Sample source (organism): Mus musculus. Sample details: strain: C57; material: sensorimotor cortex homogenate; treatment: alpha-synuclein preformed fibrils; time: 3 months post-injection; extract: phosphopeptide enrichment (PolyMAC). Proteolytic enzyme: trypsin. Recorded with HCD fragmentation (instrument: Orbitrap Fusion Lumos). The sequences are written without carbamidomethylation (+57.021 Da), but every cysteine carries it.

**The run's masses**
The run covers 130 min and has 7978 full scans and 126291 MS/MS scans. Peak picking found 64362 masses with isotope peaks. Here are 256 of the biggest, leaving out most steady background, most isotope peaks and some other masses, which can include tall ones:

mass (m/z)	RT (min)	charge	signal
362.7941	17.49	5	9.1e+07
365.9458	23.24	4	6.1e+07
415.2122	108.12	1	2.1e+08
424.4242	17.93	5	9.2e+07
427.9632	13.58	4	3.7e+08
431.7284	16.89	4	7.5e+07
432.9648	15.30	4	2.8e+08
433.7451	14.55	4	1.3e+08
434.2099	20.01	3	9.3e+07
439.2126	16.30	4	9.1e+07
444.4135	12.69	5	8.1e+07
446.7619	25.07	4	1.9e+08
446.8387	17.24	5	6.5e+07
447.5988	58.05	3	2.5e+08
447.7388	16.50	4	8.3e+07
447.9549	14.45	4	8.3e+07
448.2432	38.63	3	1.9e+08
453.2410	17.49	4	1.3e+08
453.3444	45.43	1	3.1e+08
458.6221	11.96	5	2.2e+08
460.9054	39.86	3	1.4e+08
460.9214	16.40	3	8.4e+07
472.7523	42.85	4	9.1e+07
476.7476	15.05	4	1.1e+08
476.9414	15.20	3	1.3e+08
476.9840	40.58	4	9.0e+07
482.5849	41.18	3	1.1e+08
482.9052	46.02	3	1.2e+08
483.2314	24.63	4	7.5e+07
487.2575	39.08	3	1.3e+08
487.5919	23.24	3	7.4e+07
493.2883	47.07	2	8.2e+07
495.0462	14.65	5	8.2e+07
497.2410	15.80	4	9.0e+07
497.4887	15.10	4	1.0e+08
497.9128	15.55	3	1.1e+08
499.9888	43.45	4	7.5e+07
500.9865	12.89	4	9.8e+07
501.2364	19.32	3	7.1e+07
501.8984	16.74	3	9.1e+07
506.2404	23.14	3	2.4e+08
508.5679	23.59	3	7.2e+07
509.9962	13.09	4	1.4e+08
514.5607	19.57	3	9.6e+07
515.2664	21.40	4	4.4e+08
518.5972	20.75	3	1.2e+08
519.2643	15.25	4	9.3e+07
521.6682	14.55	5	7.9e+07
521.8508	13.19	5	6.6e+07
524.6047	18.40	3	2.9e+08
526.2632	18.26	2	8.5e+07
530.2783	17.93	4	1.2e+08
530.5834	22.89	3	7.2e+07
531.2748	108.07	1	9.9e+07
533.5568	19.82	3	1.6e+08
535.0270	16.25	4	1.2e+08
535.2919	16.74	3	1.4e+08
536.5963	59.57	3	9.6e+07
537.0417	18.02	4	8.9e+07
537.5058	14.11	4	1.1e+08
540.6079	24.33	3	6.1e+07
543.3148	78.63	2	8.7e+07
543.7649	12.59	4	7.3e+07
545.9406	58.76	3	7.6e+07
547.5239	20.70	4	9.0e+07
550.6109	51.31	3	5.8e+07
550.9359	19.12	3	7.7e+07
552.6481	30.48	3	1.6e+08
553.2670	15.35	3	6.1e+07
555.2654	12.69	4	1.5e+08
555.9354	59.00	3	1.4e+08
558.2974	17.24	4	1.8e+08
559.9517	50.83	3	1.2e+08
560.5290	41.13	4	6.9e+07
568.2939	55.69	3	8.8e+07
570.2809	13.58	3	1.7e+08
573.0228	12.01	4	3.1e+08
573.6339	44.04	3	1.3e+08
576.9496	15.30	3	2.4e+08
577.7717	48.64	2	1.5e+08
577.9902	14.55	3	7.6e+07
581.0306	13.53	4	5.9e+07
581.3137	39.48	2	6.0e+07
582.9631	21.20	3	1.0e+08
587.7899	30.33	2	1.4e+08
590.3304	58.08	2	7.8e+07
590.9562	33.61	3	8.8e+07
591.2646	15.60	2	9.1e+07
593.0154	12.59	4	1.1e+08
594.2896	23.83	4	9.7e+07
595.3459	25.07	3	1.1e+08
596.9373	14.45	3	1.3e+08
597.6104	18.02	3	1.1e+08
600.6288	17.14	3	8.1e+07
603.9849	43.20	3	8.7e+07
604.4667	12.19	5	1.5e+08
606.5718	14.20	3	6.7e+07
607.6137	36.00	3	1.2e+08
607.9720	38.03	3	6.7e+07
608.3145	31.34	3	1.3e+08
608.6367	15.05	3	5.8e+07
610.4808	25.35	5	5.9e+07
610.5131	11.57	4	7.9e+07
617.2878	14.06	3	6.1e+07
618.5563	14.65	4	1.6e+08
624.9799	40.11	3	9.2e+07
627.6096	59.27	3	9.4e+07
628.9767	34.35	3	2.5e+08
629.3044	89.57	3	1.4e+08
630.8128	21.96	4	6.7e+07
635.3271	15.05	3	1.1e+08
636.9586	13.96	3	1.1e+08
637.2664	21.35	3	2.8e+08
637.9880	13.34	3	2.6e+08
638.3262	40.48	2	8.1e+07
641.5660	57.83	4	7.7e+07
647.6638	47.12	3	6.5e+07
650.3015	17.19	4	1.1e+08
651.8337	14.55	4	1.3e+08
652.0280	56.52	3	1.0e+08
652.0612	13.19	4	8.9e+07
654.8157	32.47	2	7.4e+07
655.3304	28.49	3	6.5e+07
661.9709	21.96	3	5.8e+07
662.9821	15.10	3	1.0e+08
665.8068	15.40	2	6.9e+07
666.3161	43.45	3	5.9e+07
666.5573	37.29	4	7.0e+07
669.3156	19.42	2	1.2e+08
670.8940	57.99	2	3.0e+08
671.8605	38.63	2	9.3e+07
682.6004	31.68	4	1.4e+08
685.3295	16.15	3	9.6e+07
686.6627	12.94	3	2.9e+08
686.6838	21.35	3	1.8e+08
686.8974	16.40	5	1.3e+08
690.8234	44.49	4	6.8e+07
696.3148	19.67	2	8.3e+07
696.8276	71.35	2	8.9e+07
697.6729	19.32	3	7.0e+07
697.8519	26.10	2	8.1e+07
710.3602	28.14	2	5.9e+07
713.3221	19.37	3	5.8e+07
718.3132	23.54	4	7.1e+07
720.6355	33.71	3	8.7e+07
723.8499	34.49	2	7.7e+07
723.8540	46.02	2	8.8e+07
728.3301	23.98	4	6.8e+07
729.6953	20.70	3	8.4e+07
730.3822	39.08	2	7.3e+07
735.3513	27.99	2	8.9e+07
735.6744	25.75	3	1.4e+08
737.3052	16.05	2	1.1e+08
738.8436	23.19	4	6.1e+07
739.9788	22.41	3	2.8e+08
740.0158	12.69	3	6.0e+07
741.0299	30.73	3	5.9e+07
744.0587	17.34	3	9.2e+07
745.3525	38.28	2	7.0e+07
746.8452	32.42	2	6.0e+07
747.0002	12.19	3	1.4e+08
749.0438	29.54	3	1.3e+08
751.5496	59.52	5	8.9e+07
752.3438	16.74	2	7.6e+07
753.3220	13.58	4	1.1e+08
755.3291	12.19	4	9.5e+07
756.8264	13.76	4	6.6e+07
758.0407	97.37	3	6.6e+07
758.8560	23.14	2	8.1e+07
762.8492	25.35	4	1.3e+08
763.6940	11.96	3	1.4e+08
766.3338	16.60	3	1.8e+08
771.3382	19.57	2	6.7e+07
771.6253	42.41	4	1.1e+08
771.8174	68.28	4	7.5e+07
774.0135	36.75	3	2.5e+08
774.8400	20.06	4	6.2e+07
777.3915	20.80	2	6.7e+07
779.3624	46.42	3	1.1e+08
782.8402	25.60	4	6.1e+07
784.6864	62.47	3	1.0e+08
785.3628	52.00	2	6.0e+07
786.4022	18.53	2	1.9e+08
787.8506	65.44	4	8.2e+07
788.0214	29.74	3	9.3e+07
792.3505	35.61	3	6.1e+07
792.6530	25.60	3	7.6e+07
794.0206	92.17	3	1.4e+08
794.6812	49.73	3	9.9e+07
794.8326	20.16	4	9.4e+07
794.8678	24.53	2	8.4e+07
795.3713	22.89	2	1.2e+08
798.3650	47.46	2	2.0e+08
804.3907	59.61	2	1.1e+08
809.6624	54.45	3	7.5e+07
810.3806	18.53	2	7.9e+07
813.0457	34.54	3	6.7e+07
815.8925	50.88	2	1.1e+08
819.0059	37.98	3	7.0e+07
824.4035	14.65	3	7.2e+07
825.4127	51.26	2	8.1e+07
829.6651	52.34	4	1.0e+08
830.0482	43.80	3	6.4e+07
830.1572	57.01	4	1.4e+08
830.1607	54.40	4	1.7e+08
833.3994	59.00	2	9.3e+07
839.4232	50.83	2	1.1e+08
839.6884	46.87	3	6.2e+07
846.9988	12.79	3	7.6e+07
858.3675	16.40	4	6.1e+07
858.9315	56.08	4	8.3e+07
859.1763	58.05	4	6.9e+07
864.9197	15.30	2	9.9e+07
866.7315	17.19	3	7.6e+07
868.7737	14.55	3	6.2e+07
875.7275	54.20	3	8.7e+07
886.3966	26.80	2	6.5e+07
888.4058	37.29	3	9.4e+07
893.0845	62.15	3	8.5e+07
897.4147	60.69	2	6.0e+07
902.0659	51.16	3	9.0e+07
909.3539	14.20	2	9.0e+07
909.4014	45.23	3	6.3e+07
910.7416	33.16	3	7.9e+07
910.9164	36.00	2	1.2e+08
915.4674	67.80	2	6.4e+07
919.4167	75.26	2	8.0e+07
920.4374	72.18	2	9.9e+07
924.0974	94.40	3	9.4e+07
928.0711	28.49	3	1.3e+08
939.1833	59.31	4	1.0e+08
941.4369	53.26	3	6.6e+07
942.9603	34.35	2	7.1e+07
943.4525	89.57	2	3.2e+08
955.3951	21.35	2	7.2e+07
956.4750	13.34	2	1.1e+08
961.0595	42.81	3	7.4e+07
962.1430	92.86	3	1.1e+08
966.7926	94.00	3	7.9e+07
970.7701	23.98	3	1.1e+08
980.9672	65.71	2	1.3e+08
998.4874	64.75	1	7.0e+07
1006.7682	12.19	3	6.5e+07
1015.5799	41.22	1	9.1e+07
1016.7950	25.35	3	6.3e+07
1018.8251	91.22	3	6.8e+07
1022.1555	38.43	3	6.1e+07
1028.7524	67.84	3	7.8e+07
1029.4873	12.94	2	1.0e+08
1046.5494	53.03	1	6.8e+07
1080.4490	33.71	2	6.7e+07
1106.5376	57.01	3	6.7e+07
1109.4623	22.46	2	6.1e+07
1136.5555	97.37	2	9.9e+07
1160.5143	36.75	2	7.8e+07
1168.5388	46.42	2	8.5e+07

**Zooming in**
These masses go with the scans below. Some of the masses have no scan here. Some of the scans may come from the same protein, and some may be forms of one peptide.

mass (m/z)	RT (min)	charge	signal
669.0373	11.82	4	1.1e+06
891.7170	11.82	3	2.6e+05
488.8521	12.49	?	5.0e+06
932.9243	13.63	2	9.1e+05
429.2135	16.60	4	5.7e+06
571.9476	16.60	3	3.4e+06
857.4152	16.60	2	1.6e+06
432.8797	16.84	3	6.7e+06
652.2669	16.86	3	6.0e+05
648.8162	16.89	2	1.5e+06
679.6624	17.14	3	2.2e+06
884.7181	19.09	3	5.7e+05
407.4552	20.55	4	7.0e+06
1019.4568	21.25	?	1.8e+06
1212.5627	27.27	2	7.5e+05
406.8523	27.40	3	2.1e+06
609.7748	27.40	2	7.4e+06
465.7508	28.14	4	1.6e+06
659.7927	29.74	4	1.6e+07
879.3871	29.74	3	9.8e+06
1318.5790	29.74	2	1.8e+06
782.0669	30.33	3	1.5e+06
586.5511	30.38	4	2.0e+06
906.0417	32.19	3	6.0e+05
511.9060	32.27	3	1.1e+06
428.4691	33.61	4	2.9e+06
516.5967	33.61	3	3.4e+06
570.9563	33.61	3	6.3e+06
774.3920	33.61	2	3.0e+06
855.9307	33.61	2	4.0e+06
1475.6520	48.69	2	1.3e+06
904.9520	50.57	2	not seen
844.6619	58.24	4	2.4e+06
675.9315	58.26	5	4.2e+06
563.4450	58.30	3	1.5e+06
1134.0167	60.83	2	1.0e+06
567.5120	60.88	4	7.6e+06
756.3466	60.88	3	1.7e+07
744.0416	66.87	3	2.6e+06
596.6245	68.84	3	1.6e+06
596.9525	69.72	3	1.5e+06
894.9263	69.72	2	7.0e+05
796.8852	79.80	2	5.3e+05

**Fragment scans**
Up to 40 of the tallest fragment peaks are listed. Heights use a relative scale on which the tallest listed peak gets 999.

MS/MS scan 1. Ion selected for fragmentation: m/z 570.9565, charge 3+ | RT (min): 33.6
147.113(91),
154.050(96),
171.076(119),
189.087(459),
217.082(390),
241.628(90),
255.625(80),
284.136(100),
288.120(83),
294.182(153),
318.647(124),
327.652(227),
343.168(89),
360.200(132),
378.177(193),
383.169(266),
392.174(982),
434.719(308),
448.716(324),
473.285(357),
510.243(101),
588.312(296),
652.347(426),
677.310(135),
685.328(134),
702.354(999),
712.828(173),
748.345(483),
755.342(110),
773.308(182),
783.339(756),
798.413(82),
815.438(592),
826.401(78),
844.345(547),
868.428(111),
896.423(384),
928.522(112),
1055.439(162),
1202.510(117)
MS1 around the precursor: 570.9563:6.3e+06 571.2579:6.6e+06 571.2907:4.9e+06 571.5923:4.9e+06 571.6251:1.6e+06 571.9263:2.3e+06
Labelled peaks: y3+ = 360.200, y4+ = 473.285, y5+ = 588.312, y6+ = 702.354, y7+ = 815.438, y8+ = 928.522, y14++ = 798.413, b4+ = 510.243, b4++ = 255.625, b5++ = 284.136, b6++ = 327.652, b7+ = 783.339, b7++ = 392.174, b8+ = 896.423, b8++ = 448.716, y6-NH3+ = 685.328, b6-H2O++ = 318.647, b7-H2O++ = 383.169, a7+ = 755.342, a8+ = 868.428, int. SE-CO = 189.087, int. SE = 217.082
Suggested sequence: DRTHGSEIINDLQGR (almost certain)
Protein: Rho-associated protein kinase 2 (Rock2, P70336)

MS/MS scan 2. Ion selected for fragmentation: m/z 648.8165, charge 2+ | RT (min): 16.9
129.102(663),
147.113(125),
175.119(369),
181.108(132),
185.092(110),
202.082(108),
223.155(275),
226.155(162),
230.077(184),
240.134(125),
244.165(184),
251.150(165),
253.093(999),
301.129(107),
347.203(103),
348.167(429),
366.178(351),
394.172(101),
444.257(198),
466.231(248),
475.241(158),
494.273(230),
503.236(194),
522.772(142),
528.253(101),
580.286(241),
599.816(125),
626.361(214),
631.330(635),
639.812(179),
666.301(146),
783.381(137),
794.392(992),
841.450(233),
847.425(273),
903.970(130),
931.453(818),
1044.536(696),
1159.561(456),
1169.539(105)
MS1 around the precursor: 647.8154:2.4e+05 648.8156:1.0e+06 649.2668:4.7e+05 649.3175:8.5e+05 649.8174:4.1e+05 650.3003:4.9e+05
Labelled peaks: y1+ = 175.119, y3+ = 347.203, y4+ = 494.273, y5+ = 631.330, y6+ = 794.392, y7+ = 931.453, y7++ = 466.231, y8+ = 1044.536, y8++ = 522.772, y9+ = 1159.561, y9++ = 580.286, b2+ = 253.093, b3+ = 366.178, b4+ = 503.236, b5+ = 666.301, b3-H2O+ = 348.167, a4+ = 475.241, precursor-H2O++ = 639.812, int. LH-CO = 223.155, int. LH = 251.150, int. HY = 301.129
Suggested sequence: HDLHYHFTAR (almost certain)
Protein: Contactin-associated protein 1 (Cntnap1, O54991)

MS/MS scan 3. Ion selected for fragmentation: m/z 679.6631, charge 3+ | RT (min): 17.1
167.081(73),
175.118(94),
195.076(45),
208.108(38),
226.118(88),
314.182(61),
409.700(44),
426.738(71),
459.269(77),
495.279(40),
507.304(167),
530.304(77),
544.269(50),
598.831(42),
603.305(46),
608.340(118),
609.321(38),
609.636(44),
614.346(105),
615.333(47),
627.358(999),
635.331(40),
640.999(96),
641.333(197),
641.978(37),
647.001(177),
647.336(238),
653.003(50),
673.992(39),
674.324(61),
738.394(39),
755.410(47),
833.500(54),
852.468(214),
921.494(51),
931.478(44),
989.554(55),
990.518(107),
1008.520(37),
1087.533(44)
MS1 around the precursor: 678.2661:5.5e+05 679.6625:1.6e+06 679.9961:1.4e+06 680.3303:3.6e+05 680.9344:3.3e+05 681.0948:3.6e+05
Labelled peaks: y1+ = 175.118, y5+ = 459.269, y6+ = 530.304, y7+ = 627.358, y7++ = 314.182, y8+ = 755.410, y9+ = 852.468, y9++ = 426.738, b8+ = 931.478, y8-NH3+ = 738.394, y10-H3PO4+ = 921.494, y11-H3PO4+ = 1008.520, b5-H3PO4+ = 507.304, b8-H3PO4+ = 833.500, b10-H3PO4+ = 1087.533, b10-H3PO4++ = 544.269, precursor-H3PO4+++ = 647.001, precursor-NH3+++ = 673.992, int. PQ = 226.118, precursor-H3PO4+++ iso1 = 647.336, precursor-NH3+++ iso1 = 674.324
Suggested sequence: LPGRT[+79.9663]PTKSS[+79.9663]PQPAAAAAR (highly likely) / LPGRT[+79.9663]PTKS[+79.9663]SPQPAAAAAR (less likely)
Localization is not certain.
Protein: RIKEN cDNA B630019K06 gene (B630019K06Rik, Q7TNS5)

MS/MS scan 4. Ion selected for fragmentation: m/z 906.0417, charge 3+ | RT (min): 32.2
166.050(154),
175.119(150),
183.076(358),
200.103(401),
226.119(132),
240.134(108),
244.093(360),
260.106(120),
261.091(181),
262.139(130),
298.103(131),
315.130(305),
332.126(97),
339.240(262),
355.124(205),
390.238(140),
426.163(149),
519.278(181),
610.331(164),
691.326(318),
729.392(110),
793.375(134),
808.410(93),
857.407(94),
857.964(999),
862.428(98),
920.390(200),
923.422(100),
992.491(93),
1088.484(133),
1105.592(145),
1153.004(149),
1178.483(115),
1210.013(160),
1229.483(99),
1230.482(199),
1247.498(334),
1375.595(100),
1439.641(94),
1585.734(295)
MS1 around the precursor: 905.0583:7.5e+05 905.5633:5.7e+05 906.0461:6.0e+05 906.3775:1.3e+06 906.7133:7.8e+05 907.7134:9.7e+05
Labelled peaks: y2+ = 262.139, y3+ = 390.238, y4+ = 519.278, y6+ = 691.326, y9+ = 920.390, y11+ = 1178.483, b2+ = 200.103, b3+ = 315.130, y12-H3PO4+ = 1247.498, y13-H3PO4+ = 1375.595, y15-H3PO4+ = 1585.734, y15-H3PO4++ = 793.375, y16-H3PO4++ = 857.407, y20-H3PO4++ = 1088.484, y23-H3PO4++ = 1210.013, b2-NH3+ = 183.076, b3-NH3+ = 298.103, b4-NH3+ = 355.124, b5-NH3+ = 426.163, int. QP = 226.119, int. QD = 244.093, int. MQ = 260.106, int. ME = 261.091, int. AME = 332.126, int. PLK = 339.240
Suggested sequence: AQDGAAMEMQPLKS[+79.9663]EEGGDGDEKDK (almost certain)
Protein: Plasma membrane calcium-transporting ATPase 1 (Atp2b1, G5E829)

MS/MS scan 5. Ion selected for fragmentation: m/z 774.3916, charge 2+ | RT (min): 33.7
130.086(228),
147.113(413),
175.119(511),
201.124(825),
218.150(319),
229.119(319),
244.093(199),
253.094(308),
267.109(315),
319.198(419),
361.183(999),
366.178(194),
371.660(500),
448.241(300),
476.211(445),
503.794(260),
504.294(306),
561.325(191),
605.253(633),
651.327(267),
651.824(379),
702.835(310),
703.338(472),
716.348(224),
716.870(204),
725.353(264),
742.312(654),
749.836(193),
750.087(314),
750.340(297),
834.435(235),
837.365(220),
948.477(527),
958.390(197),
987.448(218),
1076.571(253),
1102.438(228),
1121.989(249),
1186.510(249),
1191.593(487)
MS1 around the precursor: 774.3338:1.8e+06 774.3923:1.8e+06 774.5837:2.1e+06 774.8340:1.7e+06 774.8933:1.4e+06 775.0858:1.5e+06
Labelled peaks: y1+ = 147.113, y2+ = 218.150, y3+ = 319.198, y4+ = 448.241, y5+ = 561.325, y7+ = 834.435, y8+ = 948.477, y9+ = 1076.571, y10+ = 1191.593, y12++ = 716.870, b2+ = 229.119, b8+ = 987.448, y1-NH3+ = 130.086, y11-H2O++ = 651.327, y11-NH3++ = 651.824, a2+ = 201.124
Suggested sequence: DLQDKNCLLETAK (almost certain)
Protein: Rho-associated protein kinase 2 (Rock2, P70336)

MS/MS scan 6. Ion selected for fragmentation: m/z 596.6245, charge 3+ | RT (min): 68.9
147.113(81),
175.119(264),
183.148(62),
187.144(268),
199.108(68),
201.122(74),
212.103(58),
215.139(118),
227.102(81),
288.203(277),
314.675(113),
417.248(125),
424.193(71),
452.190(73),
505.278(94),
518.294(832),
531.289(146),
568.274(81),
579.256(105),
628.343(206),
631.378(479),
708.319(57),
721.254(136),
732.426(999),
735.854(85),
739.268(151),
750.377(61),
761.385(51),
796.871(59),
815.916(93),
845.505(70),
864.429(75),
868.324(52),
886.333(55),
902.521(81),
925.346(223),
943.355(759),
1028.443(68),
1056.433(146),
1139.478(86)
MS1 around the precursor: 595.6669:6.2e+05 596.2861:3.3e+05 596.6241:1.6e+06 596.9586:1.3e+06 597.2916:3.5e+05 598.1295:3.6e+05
Labelled peaks: y1+ = 175.119, y2+ = 288.203, y3+ = 417.248, y4+ = 518.294, y5+ = 631.378, y6+ = 732.426, y7+ = 845.505, b4+ = 452.190, b7+ = 739.268, b8+ = 886.333, b9+ = 943.355, b10+ = 1056.433, b7-H2O+ = 721.254, b8-H2O+ = 868.324, b9-H2O+ = 925.346, b11-H2O+ = 1139.478, a4+ = 424.193, a10+ = 1028.443, int. IT-CO = 187.144, int. IT = 215.139
Suggested sequence: EANHDGDFGITLTELR (almost certain)
Protein: Plasma membrane calcium-transporting ATPase 1 (Atp2b1, G5E829)

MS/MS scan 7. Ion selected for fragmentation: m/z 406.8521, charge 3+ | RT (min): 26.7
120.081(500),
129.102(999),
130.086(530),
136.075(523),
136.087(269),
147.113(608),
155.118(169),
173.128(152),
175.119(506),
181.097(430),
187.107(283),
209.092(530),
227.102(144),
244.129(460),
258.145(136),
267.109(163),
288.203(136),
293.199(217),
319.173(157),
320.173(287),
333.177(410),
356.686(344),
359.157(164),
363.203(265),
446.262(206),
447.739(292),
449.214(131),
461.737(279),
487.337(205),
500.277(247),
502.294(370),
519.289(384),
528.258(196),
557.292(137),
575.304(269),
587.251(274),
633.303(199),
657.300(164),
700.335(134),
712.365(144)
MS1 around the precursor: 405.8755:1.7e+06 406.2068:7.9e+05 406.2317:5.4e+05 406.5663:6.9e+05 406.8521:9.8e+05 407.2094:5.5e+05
Labelled peaks: y1+ = 147.113, y3+ = 333.177, y4+ = 446.262, y5+ = 575.304, y6+ = 712.365, y6++ = 356.686, b2+ = 227.102, y1-H2O+ = 129.102, y1-NH3+ = 130.086, y2-H2O+ = 258.145, y5-H2O+ = 557.292, y8-H3PO4++ = 447.739, b2-H2O+ = 209.092
Suggested sequence: EPS[+79.9663]LHEIGEK (almost certain)
Protein: Fibroblast growth factor 12 (Fgf12, P61329)

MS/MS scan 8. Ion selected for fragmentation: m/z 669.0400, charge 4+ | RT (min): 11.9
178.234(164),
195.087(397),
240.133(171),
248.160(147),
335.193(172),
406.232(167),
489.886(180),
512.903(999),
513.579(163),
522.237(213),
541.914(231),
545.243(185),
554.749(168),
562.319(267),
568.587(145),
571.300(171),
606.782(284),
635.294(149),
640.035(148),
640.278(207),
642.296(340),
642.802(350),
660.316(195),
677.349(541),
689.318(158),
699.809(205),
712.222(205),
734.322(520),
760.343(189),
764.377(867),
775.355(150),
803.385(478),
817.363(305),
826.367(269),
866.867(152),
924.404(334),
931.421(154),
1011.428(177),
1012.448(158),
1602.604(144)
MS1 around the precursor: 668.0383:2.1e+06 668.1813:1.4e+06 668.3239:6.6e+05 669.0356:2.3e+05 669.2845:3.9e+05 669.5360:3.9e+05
Labelled peaks: y2+ = 248.160, y3+ = 335.193, y4+ = 406.232, y6+ = 562.319, y7+ = 677.349, y8+ = 764.377, y9+ = 924.404, y10+ = 1011.428, y11++ = 554.749, b2+ = 195.087, b8+ = 803.385, b12++ = 606.782, b13++ = 642.296, b14++ = 699.809, y7-NH3+ = 660.316, y16-NH3+ = 1602.604, b15-H3PO4++ = 734.322, b17-H3PO4++ = 826.367, b13++ iso1 = 642.802
Suggested sequence: HGPSSSHIHNTGADS[+79.9663]PSCSN[+0.9840]GVASTK (highly likely)
Protein: Ran-binding protein 10 (Ranbp10, Q6VN19)

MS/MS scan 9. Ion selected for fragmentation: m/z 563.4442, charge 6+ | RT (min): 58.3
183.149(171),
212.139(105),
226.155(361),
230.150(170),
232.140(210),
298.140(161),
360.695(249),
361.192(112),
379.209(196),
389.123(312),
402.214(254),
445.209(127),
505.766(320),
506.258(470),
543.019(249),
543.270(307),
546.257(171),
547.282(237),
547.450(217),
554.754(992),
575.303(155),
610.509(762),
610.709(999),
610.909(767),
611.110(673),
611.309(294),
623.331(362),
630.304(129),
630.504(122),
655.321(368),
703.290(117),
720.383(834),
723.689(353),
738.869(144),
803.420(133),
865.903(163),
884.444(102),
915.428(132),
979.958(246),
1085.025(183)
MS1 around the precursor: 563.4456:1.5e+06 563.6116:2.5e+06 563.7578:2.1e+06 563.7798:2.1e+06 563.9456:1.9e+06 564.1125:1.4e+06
Labelled peaks: y5+ = 575.303, b2+ = 230.150, y14-H3PO4++ = 865.903, y15-H3PO4++ = 915.428, y16-H3PO4++ = 979.958, y18-H3PO4++ = 1085.025, b2-H2O+ = 212.139
Suggested sequence: TKPSSHFVPKPIEVCMYREPS[+79.9663]LHEIGEK (about even)
Protein: Fibroblast growth factor 12 (Fgf12, P61329), if the peptide is right

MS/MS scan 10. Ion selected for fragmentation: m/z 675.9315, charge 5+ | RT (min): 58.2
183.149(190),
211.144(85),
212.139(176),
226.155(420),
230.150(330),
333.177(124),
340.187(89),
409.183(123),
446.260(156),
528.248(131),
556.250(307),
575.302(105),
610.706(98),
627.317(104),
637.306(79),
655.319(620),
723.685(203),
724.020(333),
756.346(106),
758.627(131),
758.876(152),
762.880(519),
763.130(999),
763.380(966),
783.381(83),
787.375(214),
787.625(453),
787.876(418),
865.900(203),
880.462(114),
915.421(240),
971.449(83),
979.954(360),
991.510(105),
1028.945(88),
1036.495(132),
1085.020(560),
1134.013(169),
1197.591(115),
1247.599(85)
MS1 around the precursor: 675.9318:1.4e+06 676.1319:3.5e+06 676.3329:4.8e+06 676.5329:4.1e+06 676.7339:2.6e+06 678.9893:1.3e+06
Compared with scan 7, this peptide measures about 2157.09 Da heavier. Recurring here: scan 7's y3+, y4+ and y5+.
Labelled peaks: y3+ = 333.177, y4+ = 446.260, y5+ = 575.302, y16++ = 1028.945, y18++ = 1134.013, y18+++ = 756.346, b2+ = 230.150, y9-H3PO4+ = 991.510, y14-H3PO4++ = 865.900, y16-H3PO4++ = 979.954, y17-H3PO4++ = 1036.495, y18-H3PO4++ = 1085.020, y20-H3PO4++ = 1197.591, b2-H2O+ = 212.139, int. PIE = 340.187, int. PSSH = 409.183, int. PSSHF = 556.250, int. PSSHFV = 655.319
Suggested sequence: TKPSSHFVPKPIEVCMYREPS[+79.9663]LHEIGEK (highly likely)
Protein: Fibroblast growth factor 12 (Fgf12, P61329)

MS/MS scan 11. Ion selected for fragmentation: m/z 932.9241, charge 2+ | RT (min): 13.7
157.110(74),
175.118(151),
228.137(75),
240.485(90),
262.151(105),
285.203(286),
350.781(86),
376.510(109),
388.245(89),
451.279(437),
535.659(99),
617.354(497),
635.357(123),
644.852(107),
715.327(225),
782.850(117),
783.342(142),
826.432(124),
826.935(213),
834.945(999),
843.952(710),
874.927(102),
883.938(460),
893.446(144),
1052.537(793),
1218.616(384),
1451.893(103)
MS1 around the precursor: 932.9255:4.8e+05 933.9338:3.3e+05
Labelled peaks: y1+ = 175.118, y2+ = 262.151, y10+ = 1052.537, b2+ = 285.203, y1-H2O+ = 157.110, y12-H3PO4+ = 1218.616, b4-H3PO4+ = 451.279, b6-H3PO4+ = 715.327, precursor-H3PO4++ = 883.938
Suggested sequence: RKPS[+79.9663]PS[+79.9663]PPPPTATESR (highly likely)
Protein: SWI/SNF complex subunit SMARCC1 (Smarcc1, P97496)

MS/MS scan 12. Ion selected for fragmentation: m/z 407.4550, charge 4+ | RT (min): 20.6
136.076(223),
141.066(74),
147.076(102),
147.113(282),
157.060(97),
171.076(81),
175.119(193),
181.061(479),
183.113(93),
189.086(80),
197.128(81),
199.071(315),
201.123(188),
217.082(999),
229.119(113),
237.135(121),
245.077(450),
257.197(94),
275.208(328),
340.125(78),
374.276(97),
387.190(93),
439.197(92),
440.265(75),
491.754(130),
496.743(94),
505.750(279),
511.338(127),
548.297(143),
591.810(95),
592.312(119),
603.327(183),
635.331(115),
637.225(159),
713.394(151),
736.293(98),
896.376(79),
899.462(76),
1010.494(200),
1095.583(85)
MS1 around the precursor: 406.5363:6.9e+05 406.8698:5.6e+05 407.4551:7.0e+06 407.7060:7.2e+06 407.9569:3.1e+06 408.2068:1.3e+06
Labelled peaks: y1+ = 147.113, y2+ = 275.208, y3+ = 374.276, y4+ = 511.338, y6+ = 713.394, y8+ = 899.462, y9++ = 491.754, y10+ = 1095.583, y10++ = 548.297, y11++ = 591.810, y12++ = 635.331, b2+ = 229.119, y2-H2O+ = 257.197, a2+ = 201.123, int. SDH = 340.125, int. SDHV = 439.197, y11++ iso1 = 592.312
Suggested sequence: IDESSLT[-18.0106]GESDHVKK (highly likely)
Protein: Plasma membrane calcium-transporting ATPase 1 (Atp2b1, G5E829) (or a close relative)

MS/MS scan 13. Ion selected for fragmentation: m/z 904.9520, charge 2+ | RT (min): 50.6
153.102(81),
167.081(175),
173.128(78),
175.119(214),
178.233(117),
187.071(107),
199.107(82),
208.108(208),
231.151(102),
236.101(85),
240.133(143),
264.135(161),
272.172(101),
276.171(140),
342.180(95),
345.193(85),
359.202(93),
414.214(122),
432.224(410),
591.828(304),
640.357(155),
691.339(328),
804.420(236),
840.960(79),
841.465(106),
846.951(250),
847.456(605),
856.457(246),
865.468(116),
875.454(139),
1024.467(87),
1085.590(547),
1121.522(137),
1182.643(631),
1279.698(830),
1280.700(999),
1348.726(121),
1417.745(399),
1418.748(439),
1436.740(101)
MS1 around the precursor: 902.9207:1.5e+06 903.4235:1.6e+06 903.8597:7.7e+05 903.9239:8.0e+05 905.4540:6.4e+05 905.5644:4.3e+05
Labelled peaks: y1+ = 175.119, y3+ = 359.202, y7+ = 691.339, y8+ = 804.420, y9+ = 875.454, y11+ = 1085.590, y12+ = 1182.643, y12++ = 591.828, y13+ = 1279.698, y13++ = 640.357, b2+ = 276.171, y3-NH3+ = 342.180, y14-H3PO4+ = 1348.726, b3-H2O+ = 345.193, b4-H3PO4+ = 432.224, y13+ iso1 = 1280.700
Suggested sequence: KFSS[+79.9663]PPPLAIGTSSPSR (highly likely) / KFS[+79.9663]SPPPLAIGTSSPSR (less likely)
Localization is not certain.
Protein: Ras-specific guanine nucleotide-releasing factor 1 (Rasgrf1, P27671)

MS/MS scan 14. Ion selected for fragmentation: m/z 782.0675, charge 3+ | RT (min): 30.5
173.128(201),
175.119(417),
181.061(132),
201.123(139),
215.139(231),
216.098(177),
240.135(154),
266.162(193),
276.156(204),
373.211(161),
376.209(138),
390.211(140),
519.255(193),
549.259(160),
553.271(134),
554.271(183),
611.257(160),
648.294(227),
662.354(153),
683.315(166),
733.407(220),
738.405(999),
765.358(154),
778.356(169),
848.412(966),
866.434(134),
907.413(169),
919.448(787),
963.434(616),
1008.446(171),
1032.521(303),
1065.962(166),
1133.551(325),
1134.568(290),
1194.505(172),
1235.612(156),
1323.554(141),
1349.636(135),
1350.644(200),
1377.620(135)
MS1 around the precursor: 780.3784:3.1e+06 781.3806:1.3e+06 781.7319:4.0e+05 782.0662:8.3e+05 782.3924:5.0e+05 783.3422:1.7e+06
Labelled peaks: y1+ = 175.119, y3+ = 390.211, y4+ = 519.255, y5+ = 648.294, y7+ = 848.412, y8+ = 919.448, y9+ = 1032.521, y12+ = 1349.636, b2+ = 266.162, b7+ = 866.434, b3-H2O+ = 376.209, int. TIAS = 373.211, y12+ iso1 = 1350.644
Suggested sequence: HKQELTEKDTTIASLEETNR via the M+1 peak (almost certain)
Protein: Rho-associated protein kinase 2 (Rock2, P70336)

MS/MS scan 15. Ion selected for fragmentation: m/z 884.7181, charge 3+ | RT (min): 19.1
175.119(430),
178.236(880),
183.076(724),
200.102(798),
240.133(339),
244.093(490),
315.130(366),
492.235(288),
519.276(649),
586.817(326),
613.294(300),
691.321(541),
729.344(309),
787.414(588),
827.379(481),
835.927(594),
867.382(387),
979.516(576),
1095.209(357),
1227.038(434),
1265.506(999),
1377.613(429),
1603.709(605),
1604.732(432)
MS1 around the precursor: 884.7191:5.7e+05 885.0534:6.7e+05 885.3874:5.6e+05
Relative to scan 4, the neutral mass is about 63.97 Da lighter. Shared peaks include scan 4's b2+, b3+, y4+ and y6+.
Labelled peaks: y4+ = 519.276, y6+ = 691.321, y12+ = 1265.506, y23++ = 1227.038, b2+ = 200.102, b3+ = 315.130, b15+ = 1603.709, b2-NH3+ = 183.076, int. QD = 244.093
Suggested sequence: AQDGAAM[+15.9949]EMQPLKSEEGGDGDEKDK (about even) / AQDGAAMEM[+15.9949]QPLKSEEGGDGDEKDK (less likely)
Localization is not certain.
Protein: Plasma membrane calcium-transporting ATPase 1 (Atp2b1, G5E829)

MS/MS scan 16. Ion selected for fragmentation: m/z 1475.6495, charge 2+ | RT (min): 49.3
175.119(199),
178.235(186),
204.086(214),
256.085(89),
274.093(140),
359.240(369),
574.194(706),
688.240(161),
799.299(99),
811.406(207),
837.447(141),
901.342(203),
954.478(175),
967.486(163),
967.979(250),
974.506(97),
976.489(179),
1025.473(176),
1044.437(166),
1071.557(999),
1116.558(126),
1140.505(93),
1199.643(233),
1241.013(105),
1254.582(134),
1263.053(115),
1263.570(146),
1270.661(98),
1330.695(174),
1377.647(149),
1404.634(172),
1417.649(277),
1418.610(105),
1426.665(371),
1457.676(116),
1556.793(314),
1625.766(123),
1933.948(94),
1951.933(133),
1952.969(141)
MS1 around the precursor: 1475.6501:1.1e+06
Labelled peaks: y1+ = 175.119, y3+ = 359.240, y7+ = 837.447, y8+ = 974.506, y9+ = 1071.557, y10+ = 1199.643, y11+ = 1330.695, y13+ = 1556.793, y17++ = 1025.473, b9+ = 901.342, y17-H3PO4++ = 976.489, precursor-H3PO4++ = 1426.665, int. PGGCSD = 574.194
Suggested sequence: VNNPGGCSDPQTS[+79.9663]PEMKPHSYLDAIR (highly likely) / VNNPGGCSDPQT[+79.9663]SPEMKPHSYLDAIR (less likely)
Localization is not certain.
Protein: E3 ubiquitin-protein ligase makorin-2 (Mkrn2, Q9ERV1)

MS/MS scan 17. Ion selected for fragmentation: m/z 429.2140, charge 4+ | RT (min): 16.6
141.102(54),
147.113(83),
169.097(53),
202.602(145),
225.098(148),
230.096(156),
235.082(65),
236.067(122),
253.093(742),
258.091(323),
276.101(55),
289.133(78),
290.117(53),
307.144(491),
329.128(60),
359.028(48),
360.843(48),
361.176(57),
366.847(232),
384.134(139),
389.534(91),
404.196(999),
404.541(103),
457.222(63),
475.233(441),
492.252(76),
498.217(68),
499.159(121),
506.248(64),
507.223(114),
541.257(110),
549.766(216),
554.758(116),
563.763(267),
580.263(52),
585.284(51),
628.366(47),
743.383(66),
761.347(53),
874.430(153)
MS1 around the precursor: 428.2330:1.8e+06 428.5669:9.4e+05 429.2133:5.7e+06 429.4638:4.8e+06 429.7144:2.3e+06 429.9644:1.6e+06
Labelled peaks: y1+ = 147.113, y2+ = 307.144, y3+ = 404.196, y3++ = 202.602, y4+ = 475.233, b2+ = 253.093, b3+ = 384.134, b4+ = 499.159, b8++ = 507.223, b9++ = 563.763, y2-H2O+ = 289.133, y2-NH3+ = 290.117, y4-H2O+ = 457.222, b2-H2O+ = 235.082, b8-H2O++ = 498.217, b9-H2O++ = 554.758, a2+ = 225.098, int. AP-CO = 141.102, int. AP = 169.097, int. PC-CO = 230.096, int. PC = 258.091, int. APC = 329.128
Suggested sequence: DHMDKKEEIIAPCK (almost certain)
Protein: Rho-associated protein kinase 2 (Rock2, P70336)

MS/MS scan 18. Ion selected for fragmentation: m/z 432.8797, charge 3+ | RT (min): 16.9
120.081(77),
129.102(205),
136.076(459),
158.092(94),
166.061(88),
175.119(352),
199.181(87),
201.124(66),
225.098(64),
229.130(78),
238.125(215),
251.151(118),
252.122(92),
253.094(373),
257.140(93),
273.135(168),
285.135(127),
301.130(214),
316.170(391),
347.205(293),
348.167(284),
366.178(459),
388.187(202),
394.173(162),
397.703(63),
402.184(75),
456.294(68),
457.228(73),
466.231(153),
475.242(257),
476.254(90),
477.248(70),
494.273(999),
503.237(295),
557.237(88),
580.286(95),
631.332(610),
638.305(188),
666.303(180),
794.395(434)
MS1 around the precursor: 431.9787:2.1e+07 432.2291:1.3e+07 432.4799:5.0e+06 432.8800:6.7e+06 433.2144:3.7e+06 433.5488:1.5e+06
The same neutral mass as scan 2, at another charge and at about the same time. The peaks in common include that scan's b5+, y1+, y3+, y4+, y5+, y6+, y7++ and y9++.
Labelled peaks: y1+ = 175.119, y3+ = 347.205, y4+ = 494.273, y5+ = 631.332, y5++ = 316.170, y6+ = 794.395, y6++ = 397.703, y7++ = 466.231, y9++ = 580.286, b2+ = 253.094, b3+ = 366.178, b4+ = 503.237, b4++ = 252.122, b5+ = 666.303, b6++ = 402.184, y1-NH3+ = 158.092, y2-NH3+ = 229.130, y4-NH3+ = 477.248, y7-H2O++ = 457.228, b3-H2O+ = 348.167, a2+ = 225.098, a4+ = 475.242, a5+ = 638.305, int. LH = 251.151, int. HF-CO = 257.140, int. HY-CO = 273.135, int. HF = 285.135, int. HY = 301.130, imm(F) = 120.081, imm(Y) = 136.076
Suggested sequence: HDLHYHFTAR (almost certain)
Protein: Contactin-associated protein 1 (Cntnap1, O54991)

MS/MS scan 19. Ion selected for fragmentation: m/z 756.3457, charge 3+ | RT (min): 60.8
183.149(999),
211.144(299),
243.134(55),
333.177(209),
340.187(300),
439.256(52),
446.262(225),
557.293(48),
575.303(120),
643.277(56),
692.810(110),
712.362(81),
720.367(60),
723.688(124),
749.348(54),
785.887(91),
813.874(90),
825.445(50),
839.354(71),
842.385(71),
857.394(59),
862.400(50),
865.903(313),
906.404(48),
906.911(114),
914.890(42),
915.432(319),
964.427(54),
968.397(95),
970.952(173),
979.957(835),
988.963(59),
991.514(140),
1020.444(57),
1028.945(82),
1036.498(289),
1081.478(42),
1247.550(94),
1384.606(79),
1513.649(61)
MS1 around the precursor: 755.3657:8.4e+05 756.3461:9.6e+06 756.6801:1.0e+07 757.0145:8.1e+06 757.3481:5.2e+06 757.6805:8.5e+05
Relative to scan 7, the neutral mass is about 1048.48 Da heavier. The peaks in common include scan 7's y3+, y4+, y5+ and y6+.
Labelled peaks: y3+ = 333.177, y4+ = 446.262, y5+ = 575.303, y6+ = 712.362, y7+ = 825.445, y14++ = 914.890, y15++ = 964.427, y16++ = 1028.945, b2+ = 211.144, b3+ = 340.187, b4+ = 439.256, y5-H2O+ = 557.293, y9-H3PO4+ = 991.514, y12-H3PO4++ = 720.367, y13-H3PO4++ = 785.887, y14-H3PO4++ = 865.903, y15-H3PO4++ = 915.432, y16-H3PO4++ = 979.957, y16-NH3++ = 1020.444, y17-H3PO4++ = 1036.498, b14-H3PO4++ = 862.400, a2+ = 183.149, precursor-H3PO4+++ = 723.688, int. IE = 243.134
Suggested sequence: PIEVCMYREPS[+79.9663]LHEIGEK (almost certain)
Protein: Fibroblast growth factor 12 (Fgf12, P61329)

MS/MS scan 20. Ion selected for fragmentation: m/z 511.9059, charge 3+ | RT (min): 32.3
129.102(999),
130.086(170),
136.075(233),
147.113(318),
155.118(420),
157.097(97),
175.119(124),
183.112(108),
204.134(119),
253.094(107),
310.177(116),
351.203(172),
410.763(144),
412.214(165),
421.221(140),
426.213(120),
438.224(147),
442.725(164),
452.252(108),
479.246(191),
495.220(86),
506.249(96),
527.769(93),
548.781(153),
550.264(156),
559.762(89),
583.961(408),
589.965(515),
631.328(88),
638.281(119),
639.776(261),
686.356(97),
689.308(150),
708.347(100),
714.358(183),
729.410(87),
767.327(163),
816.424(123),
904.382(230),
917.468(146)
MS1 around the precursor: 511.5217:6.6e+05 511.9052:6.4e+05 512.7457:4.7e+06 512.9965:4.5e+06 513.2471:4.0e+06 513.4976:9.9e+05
Labelled peaks: y1+ = 147.113, y2+ = 204.134, y3+ = 351.203, y6+ = 638.281, y7+ = 767.327, y8+ = 904.382, y10++ = 559.762, y11++ = 639.776, y12++ = 689.308, b2+ = 157.097, y1-NH3+ = 130.086, a2+ = 129.102
Suggested sequence: GVVCTLHEGDDFGK (almost certain)
Protein: Rap guanine nucleotide exchange factor 4 (Rapgef4, Q9EQZ6)

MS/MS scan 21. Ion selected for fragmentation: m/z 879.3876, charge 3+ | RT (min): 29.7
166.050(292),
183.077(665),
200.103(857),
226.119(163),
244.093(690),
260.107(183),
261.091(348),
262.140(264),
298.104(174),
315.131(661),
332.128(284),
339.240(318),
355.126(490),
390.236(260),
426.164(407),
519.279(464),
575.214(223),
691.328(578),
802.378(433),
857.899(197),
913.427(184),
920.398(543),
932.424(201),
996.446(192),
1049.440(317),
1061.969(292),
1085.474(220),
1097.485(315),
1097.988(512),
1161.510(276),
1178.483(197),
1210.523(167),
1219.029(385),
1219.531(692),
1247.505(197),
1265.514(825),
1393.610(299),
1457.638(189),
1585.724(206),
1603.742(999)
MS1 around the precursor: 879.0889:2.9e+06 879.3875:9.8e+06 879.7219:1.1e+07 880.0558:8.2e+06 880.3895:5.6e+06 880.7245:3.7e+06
Relative to scan 4, the neutral mass is about 79.96 Da lighter. The peaks in common include scan 4's b2+, b3+, y2+, y3+, y4+, y6+, y9+ and y11+.
Labelled peaks: y2+ = 262.140, y3+ = 390.236, y4+ = 519.279, y6+ = 691.328, y9+ = 920.398, y10+ = 1049.440, y11+ = 1178.483, y12+ = 1265.514, y13+ = 1393.610, y15+ = 1603.742, y15++ = 802.378, y18++ = 996.446, y19++ = 1061.969, y20++ = 1097.485, y22++ = 1161.510, y23++ = 1219.029, b2+ = 200.103, b3+ = 315.131, y12-H2O+ = 1247.505, y15-H2O+ = 1585.724, y16-NH3++ = 857.899, y23-NH3++ = 1210.523, b2-NH3+ = 183.077, b3-NH3+ = 298.104, b4-NH3+ = 355.126, b5-NH3+ = 426.164, int. QP = 226.119, int. QD = 244.093, int. MQ = 260.107, int. ME = 261.091, int. AME = 332.128, int. PLK = 339.240, y20++ iso1 = 1097.988, y23++ iso1 = 1219.531
Suggested sequence: AQDGAAMEMQPLKSEEGGDGDEKDK (almost certain)
Protein: Plasma membrane calcium-transporting ATPase 1 (Atp2b1, G5E829)

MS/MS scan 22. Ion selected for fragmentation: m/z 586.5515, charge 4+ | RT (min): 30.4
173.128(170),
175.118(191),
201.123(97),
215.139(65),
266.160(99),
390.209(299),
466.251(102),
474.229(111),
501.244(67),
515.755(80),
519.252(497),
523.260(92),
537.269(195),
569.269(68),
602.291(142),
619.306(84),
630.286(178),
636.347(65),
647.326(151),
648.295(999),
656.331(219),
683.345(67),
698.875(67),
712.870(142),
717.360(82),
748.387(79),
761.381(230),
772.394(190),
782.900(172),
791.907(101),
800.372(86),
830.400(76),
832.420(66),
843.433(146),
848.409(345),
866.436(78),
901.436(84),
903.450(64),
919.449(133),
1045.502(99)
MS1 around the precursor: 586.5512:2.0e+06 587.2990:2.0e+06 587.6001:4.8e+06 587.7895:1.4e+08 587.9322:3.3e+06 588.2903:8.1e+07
Labelled peaks: y1+ = 175.118, y3+ = 390.209, y4+ = 519.252, y5+ = 648.295, y6+ = 761.381, y7+ = 848.409, y8+ = 919.449, b2+ = 266.160, b4+ = 523.260, b5+ = 636.347, b7+ = 866.436, b11++ = 656.331, b12++ = 712.870, b13++ = 748.387, b14++ = 791.907, y4-H2O+ = 501.244, y5-H2O+ = 630.286, y7-H2O+ = 830.400, y8-H2O+ = 901.436, b11-H2O++ = 647.326, b14-H2O++ = 782.900, int. SL-CO = 173.128, int. SL = 201.123, int. LT = 215.139
Suggested sequence: HKQELTEKDTTIASLEETNR (almost certain)
Protein: Rho-associated protein kinase 2 (Rock2, P70336)

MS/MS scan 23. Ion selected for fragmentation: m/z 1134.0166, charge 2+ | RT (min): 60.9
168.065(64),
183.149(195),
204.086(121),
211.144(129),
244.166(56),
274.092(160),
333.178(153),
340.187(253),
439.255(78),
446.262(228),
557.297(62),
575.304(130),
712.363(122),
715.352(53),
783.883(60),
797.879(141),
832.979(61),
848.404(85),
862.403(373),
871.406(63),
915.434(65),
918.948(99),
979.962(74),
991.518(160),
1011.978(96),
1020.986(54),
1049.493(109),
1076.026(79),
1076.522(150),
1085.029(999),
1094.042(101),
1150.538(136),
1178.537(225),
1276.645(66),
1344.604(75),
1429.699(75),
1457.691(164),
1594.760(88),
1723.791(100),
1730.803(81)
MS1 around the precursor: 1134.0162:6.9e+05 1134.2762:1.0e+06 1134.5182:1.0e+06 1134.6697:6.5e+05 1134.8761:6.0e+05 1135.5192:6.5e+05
The same neutral mass as scan 19, in a different charge state and at about the same time. The peaks in common include that scan's b2+, b3+, b4+, y3+, y4+, y5+ and y6+.
Labelled peaks: y3+ = 333.178, y4+ = 446.262, y5+ = 575.304, y6+ = 712.363, b2+ = 211.144, b3+ = 340.187, b4+ = 439.255, b8+ = 1049.493, b9+ = 1178.537, y5-H2O+ = 557.297, y9-H3PO4+ = 991.518, y14-H3PO4+ = 1730.803, y15-H3PO4++ = 915.434, y16-H3PO4++ = 979.962, b11-H3PO4+ = 1344.604, b12-H3PO4+ = 1457.691, b13-H3PO4+ = 1594.760, b13-H3PO4++ = 797.879, b14-H3PO4+ = 1723.791, b14-H3PO4++ = 862.403, b15-H3PO4++ = 918.948, b17-H3PO4++ = 1011.978, a2+ = 183.149, a9+ = 1150.538, precursor-H3PO4++ = 1085.029
Suggested sequence: PIEVCMYREPS[+79.9663]LHEIGEK (almost certain)
Protein: Fibroblast growth factor 12 (Fgf12, P61329)

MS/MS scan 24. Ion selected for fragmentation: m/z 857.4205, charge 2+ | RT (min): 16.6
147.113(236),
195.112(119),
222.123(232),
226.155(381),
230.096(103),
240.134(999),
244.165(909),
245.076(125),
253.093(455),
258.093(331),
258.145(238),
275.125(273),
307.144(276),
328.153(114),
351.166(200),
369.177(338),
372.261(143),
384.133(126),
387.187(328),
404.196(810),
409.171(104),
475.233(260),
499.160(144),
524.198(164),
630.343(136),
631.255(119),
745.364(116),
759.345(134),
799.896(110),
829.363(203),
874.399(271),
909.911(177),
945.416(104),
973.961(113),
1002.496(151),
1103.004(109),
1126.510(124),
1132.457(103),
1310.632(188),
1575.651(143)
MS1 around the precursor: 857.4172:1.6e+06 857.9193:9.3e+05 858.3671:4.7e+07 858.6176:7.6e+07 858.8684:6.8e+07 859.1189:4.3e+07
The same neutral mass as scan 17, in a different charge state and at about the same time. The peaks in common include scan 17's b2+, b3+, b4+, y1+, y2+, y3+ and y4+.
Labelled peaks: y1+ = 147.113, y2+ = 307.144, y3+ = 404.196, y4+ = 475.233, b2+ = 253.093, b3+ = 384.133, b4+ = 499.160, b9+ = 1126.510, b11+ = 1310.632, int. KEE-H2O = 369.177, int. KEE = 387.187
Suggested sequence: DHMDKKEEIIAPCK (almost certain)
Protein: Rho-associated protein kinase 2 (Rock2, P70336)

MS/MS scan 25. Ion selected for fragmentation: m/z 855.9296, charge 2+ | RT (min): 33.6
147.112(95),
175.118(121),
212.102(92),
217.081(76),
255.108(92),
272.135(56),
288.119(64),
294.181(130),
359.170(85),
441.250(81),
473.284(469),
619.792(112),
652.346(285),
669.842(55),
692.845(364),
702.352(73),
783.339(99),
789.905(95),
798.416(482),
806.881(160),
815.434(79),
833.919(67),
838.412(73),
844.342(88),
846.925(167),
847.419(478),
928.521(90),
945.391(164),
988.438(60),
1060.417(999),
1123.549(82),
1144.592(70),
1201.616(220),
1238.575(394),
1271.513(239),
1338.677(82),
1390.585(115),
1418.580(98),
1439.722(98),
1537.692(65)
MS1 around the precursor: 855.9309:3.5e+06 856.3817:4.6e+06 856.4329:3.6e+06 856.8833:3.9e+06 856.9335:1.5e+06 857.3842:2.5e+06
Same neutral mass as scan 1, at another charge and at about the same time. Shared peaks include scan 1's b7+, y4+, y6+, y7+, y8+ and y14++.
Labelled peaks: y1+ = 175.118, y4+ = 473.284, y6+ = 702.352, y7+ = 815.434, y8+ = 928.521, y10+ = 1144.592, y11+ = 1201.616, y12+ = 1338.677, y12++ = 669.842, y13+ = 1439.722, y14++ = 798.416, b2+ = 272.135, b7+ = 783.339, b10+ = 1123.549, b11+ = 1238.575, b11++ = 619.792, y14-NH3++ = 789.905, b2-NH3+ = 255.108, precursor-H2O++ = 846.925, precursor-NH3++ = 847.419, int. SE = 217.081
Suggested sequence: DRTHGSEIINDLQGR (almost certain)
Protein: Rho-associated protein kinase 2 (Rock2, P70336)

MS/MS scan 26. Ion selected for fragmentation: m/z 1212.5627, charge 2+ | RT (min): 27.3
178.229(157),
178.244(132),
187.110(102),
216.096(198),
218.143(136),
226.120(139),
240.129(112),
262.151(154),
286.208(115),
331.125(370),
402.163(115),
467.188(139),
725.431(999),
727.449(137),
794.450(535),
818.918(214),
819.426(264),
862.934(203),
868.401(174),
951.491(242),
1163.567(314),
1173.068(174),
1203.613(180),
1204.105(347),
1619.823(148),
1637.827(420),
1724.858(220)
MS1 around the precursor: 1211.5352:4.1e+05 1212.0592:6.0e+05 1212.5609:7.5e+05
Labelled peaks: y2+ = 262.151, y7+ = 725.431, b2+ = 216.096, b3+ = 331.125, b4+ = 402.163, y8-H3PO4+ = 794.450, y16-H3PO4++ = 818.918, y16-H3PO4++ iso1 = 819.426
Suggested sequence: SQDATVSPGSEQSEKS[+79.9663]PGPIVSR via the M+1 peak (highly likely)
Protein: Zinc finger C3HC-type protein 1 (Zc3hc1, Q80YV2)

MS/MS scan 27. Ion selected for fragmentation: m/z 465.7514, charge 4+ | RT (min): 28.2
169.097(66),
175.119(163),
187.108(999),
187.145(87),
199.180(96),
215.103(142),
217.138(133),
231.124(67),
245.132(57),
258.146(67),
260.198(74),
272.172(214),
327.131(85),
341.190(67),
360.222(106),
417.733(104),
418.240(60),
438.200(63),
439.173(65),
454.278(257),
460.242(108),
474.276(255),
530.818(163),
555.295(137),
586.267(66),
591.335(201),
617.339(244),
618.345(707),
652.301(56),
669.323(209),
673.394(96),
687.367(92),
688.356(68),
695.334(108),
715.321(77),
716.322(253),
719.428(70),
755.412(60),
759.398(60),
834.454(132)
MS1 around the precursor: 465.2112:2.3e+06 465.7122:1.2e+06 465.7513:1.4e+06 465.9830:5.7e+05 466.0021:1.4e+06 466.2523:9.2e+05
Labelled peaks: y2+ = 260.198, y4+ = 454.278, y5+ = 591.335, y6+ = 719.428, y6++ = 360.222, y7+ = 834.454, y7++ = 417.733, y8++ = 474.276, y9++ = 530.818, y13++ = 759.398, b2+ = 215.103, b6+ = 669.323, b6-NH3+ = 652.301, a2+ = 187.108, int. ML-CO = 217.138, int. ML = 245.132, int. PDN = 327.131, int. KHGH = 460.242
Suggested sequence: DVKPDNMLLDKHGHLK (almost certain)
Protein: Rho-associated protein kinase 2 (Rock2, P70336)

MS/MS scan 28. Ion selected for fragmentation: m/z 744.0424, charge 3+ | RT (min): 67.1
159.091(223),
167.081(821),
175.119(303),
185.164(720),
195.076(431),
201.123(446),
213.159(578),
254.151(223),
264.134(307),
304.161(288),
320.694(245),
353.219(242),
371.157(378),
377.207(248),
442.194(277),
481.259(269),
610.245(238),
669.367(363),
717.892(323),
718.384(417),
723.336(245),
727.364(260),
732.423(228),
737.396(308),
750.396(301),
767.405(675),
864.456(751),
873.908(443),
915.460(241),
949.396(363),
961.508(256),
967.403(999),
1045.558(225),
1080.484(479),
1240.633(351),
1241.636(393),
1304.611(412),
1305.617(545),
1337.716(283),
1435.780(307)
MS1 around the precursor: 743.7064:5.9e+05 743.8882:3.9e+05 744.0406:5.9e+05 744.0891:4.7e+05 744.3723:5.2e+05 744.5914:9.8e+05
Labelled peaks: y1+ = 175.119, y6+ = 732.423
Suggested sequence: NSLKEANHDGDFGITLTELR (about even)
Protein: Plasma membrane calcium-transporting ATPase 1 (Atp2b1, G5E829), if the peptide is right

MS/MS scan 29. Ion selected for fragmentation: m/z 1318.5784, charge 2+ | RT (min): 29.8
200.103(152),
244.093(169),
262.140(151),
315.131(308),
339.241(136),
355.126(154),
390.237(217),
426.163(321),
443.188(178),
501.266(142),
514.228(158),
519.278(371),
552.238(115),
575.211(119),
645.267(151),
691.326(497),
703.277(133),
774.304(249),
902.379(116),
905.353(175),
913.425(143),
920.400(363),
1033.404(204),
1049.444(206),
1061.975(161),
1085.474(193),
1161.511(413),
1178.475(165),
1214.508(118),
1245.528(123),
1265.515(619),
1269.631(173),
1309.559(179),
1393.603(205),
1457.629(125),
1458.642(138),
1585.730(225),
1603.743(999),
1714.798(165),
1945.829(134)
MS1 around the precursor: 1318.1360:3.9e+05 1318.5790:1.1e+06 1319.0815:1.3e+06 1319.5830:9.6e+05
The same neutral mass as scan 21, in a different charge state and at about the same time. The peaks in common include that scan's y9+, y10+, y11+, y12+, y13+, y15+, y19++ and y22++.
Labelled peaks: y2+ = 262.140, y3+ = 390.237, y4+ = 519.278, y6+ = 691.326, y9+ = 920.400, y10+ = 1049.444, y11+ = 1178.475, y12+ = 1265.515, y13+ = 1393.603, y15+ = 1603.743, y19++ = 1061.975, y22++ = 1161.511, b2+ = 200.103, b3+ = 315.131, b5+ = 443.188, b6+ = 514.228, b7+ = 645.267, b8+ = 774.304, b9+ = 905.353, b10+ = 1033.404, b19+ = 1945.829, b24++ = 1245.528, y4-H2O+ = 501.266, y9-H2O+ = 902.379, y15-H2O+ = 1585.730, y16-NH3+ = 1714.798, b4-NH3+ = 355.126, b5-NH3+ = 426.163, precursor-H2O++ = 1309.559, int. QD = 244.093, int. PLK = 339.241
Suggested sequence: AQDGAAMEMQPLKSEEGGDGDEKDK (almost certain)
Protein: Plasma membrane calcium-transporting ATPase 1 (Atp2b1, G5E829)

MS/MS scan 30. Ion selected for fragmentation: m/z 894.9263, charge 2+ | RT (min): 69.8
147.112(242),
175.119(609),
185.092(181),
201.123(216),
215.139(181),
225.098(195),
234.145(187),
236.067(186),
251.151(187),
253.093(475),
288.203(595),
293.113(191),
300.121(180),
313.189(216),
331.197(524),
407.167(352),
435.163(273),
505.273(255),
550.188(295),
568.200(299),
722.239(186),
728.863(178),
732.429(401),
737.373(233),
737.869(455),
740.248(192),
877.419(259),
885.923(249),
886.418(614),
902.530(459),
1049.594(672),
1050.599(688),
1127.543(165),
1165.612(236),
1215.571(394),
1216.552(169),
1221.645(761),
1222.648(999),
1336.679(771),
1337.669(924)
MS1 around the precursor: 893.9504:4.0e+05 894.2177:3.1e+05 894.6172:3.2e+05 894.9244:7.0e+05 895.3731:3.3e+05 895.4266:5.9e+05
Relative to scan 6, this peptide measures about 0.99 Da heavier. The peaks in common include that scan's y1+, y2+ and y6+. Moved by the same mass: scan 6's b7+ to 740.248.
Labelled peaks: y1+ = 175.119, y2+ = 288.203, y6+ = 732.429, y8+ = 902.530, y9+ = 1049.594, y11+ = 1221.645, y12+ = 1336.679, y13++ = 737.373, b5+ = 568.200, b7+ = 740.248, y13-NH3++ = 728.863, b4-H2O+ = 435.163, b5-H2O+ = 550.188, b7-H2O+ = 722.239, precursor-H2O++ = 885.923, precursor-NH3++ = 886.418, int. IT = 215.139, int. N[+0.9840]H-CO = 225.098, int. N[+0.9840]H = 253.093, y9+ iso1 = 1050.599, y11+ iso1 = 1222.648
Suggested sequence: EAN[+0.9840]HDGDFGITLTELR (highly likely)
Protein: Plasma membrane calcium-transporting ATPase 1 (Atp2b1, G5E829)

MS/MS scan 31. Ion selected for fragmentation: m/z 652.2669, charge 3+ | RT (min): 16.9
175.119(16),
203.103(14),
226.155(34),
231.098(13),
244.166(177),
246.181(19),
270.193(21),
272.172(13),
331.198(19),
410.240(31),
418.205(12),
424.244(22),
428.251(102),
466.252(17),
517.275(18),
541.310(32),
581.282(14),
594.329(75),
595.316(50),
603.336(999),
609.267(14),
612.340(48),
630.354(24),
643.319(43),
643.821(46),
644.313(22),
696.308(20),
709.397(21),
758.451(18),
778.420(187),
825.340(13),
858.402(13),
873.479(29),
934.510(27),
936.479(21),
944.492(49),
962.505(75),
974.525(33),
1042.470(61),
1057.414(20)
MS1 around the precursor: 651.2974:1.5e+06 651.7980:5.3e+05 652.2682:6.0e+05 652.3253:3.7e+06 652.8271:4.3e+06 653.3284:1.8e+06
Labelled peaks: y1+ = 175.119, y2+ = 272.172, y4+ = 466.252, y5+ = 581.282, y6+ = 696.308, b5+ = 609.267, b7+ = 825.340
Suggested sequence: HDDLQTDESSMDDGHPR (highly likely)
Protein: Ran-binding protein 10 (Ranbp10, Q6VN19)

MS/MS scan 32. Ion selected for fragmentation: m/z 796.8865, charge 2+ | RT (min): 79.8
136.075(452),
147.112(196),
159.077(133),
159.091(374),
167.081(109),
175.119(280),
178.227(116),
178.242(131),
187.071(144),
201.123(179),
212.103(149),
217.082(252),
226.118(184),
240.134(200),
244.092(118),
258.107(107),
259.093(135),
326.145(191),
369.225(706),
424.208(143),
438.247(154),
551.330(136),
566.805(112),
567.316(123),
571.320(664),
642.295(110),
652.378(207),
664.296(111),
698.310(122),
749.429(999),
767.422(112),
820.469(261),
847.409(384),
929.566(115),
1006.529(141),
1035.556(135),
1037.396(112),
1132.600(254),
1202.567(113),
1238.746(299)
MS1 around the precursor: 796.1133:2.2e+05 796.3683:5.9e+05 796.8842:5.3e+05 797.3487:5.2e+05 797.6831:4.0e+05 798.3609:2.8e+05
Labelled peaks: no ion series assigned
Suggested sequence: no peptide assigned

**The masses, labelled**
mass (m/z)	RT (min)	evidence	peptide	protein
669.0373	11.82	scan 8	HGPSSSHIHNTGADS[+79.9663]PSCSN[+0.9840]GVASTK	Ranbp10
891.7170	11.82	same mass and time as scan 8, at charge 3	HGPSSSHIHNTGADS[+79.9663]PSCSN[+0.9840]GVASTK	Ranbp10
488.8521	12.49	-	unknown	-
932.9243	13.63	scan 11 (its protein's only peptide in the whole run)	RKPS[+79.9663]PS[+79.9663]PPPPTATESR	Smarcc1 (rests on one peptide)
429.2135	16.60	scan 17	DHMDKKEEIIAPCK	Rock2
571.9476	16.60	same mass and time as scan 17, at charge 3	DHMDKKEEIIAPCK	Rock2
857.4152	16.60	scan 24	DHMDKKEEIIAPCK	Rock2
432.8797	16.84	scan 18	HDLHYHFTAR	Cntnap1
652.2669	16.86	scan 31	HDDLQTDESSMDDGHPR	Ranbp10
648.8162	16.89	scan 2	HDLHYHFTAR	Cntnap1
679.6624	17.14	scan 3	LPGRT[+79.9663]PTKSS[+79.9663]PQPAAAAAR (site uncertain)	RIKEN cDNA B630019K06 gene (Q7TNS5)
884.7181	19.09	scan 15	AQDGAAM[+15.9949]EMQPLKSEEGGDGDEKDK (site uncertain)	Atp2b1
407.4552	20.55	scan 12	IDESSLT[-18.0106]GESDHVKK	Atp2b1 (or a close relative)
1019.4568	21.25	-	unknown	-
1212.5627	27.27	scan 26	SQDATVSPGSEQSEKS[+79.9663]PGPIVSR via the M+1 peak	Zc3hc1
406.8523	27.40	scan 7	EPS[+79.9663]LHEIGEK	Fgf12
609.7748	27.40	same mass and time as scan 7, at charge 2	EPS[+79.9663]LHEIGEK	Fgf12
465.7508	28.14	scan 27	DVKPDNMLLDKHGHLK	Rock2
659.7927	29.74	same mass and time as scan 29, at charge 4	AQDGAAMEMQPLKSEEGGDGDEKDK	Atp2b1
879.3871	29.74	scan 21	AQDGAAMEMQPLKSEEGGDGDEKDK	Atp2b1
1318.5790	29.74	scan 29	AQDGAAMEMQPLKSEEGGDGDEKDK	Atp2b1
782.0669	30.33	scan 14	HKQELTEKDTTIASLEETNR via the M+1 peak	Rock2
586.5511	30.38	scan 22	HKQELTEKDTTIASLEETNR	Rock2
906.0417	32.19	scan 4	AQDGAAMEMQPLKS[+79.9663]EEGGDGDEKDK	Atp2b1
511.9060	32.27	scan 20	GVVCTLHEGDDFGK	Rapgef4
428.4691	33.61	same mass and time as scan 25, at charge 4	DRTHGSEIINDLQGR	Rock2
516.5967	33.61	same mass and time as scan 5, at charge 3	DLQDKNCLLETAK	Rock2
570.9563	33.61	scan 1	DRTHGSEIINDLQGR	Rock2
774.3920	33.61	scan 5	DLQDKNCLLETAK	Rock2
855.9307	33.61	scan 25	DRTHGSEIINDLQGR	Rock2
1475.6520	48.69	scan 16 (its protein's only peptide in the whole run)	VNNPGGCSDPQTS[+79.9663]PEMKPHSYLDAIR (site uncertain)	Mkrn2 (rests on one peptide)
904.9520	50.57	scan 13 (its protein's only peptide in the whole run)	KFSS[+79.9663]PPPLAIGTSSPSR (site uncertain)	Rasgrf1 (rests on one peptide)
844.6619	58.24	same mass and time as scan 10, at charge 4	TKPSSHFVPKPIEVCMYREPS[+79.9663]LHEIGEK	Fgf12
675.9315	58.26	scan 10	TKPSSHFVPKPIEVCMYREPS[+79.9663]LHEIGEK	Fgf12
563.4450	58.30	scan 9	TKPSSHFVPKPIEVCMYREPS[+79.9663]LHEIGEK (uncertain)	Fgf12, if the peptide is right
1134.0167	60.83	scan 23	PIEVCMYREPS[+79.9663]LHEIGEK	Fgf12
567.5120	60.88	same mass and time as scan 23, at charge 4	PIEVCMYREPS[+79.9663]LHEIGEK	Fgf12
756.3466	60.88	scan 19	PIEVCMYREPS[+79.9663]LHEIGEK	Fgf12
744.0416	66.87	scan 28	NSLKEANHDGDFGITLTELR (uncertain)	Atp2b1, if the peptide is right
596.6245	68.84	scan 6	EANHDGDFGITLTELR	Atp2b1
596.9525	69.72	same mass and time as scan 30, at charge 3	EAN[+0.9840]HDGDFGITLTELR	Atp2b1
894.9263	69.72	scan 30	EAN[+0.9840]HDGDFGITLTELR	Atp2b1
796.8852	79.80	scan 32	unknown	-

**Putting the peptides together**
- Scans 1, 5, 14, 17, 22, 24, 25 and 27: 5 peptides of Rho-associated protein kinase 2 (Rock2, P70336). These scans cover residues 214-229, 601-613, 633-647, 957-976 and 1303-1316 of its 1388 residues.
- Scans 4, 6, 12, 15, 21, 29 and 30: 3 peptides of Plasma membrane calcium-transporting ATPase 1 (Atp2b1, G5E829). These scans cover residues 20-35, 238-252 and 325-349 of its 1220 residues. 1 of the peptides could also come from a close relative. Scan 28 may belong here too.
- Scans 7, 10, 19 and 23: 3 peptides of Fibroblast growth factor 12 (Fgf12, P61329). These scans cover residues 192-219 of its 243 residues. Scan 9 may belong here too.
- Scans 8 and 31: 2 peptides of Ran-binding protein 10 (Ranbp10, Q6VN19). These scans cover residues 372-397 and 481-497 of its 620 residues.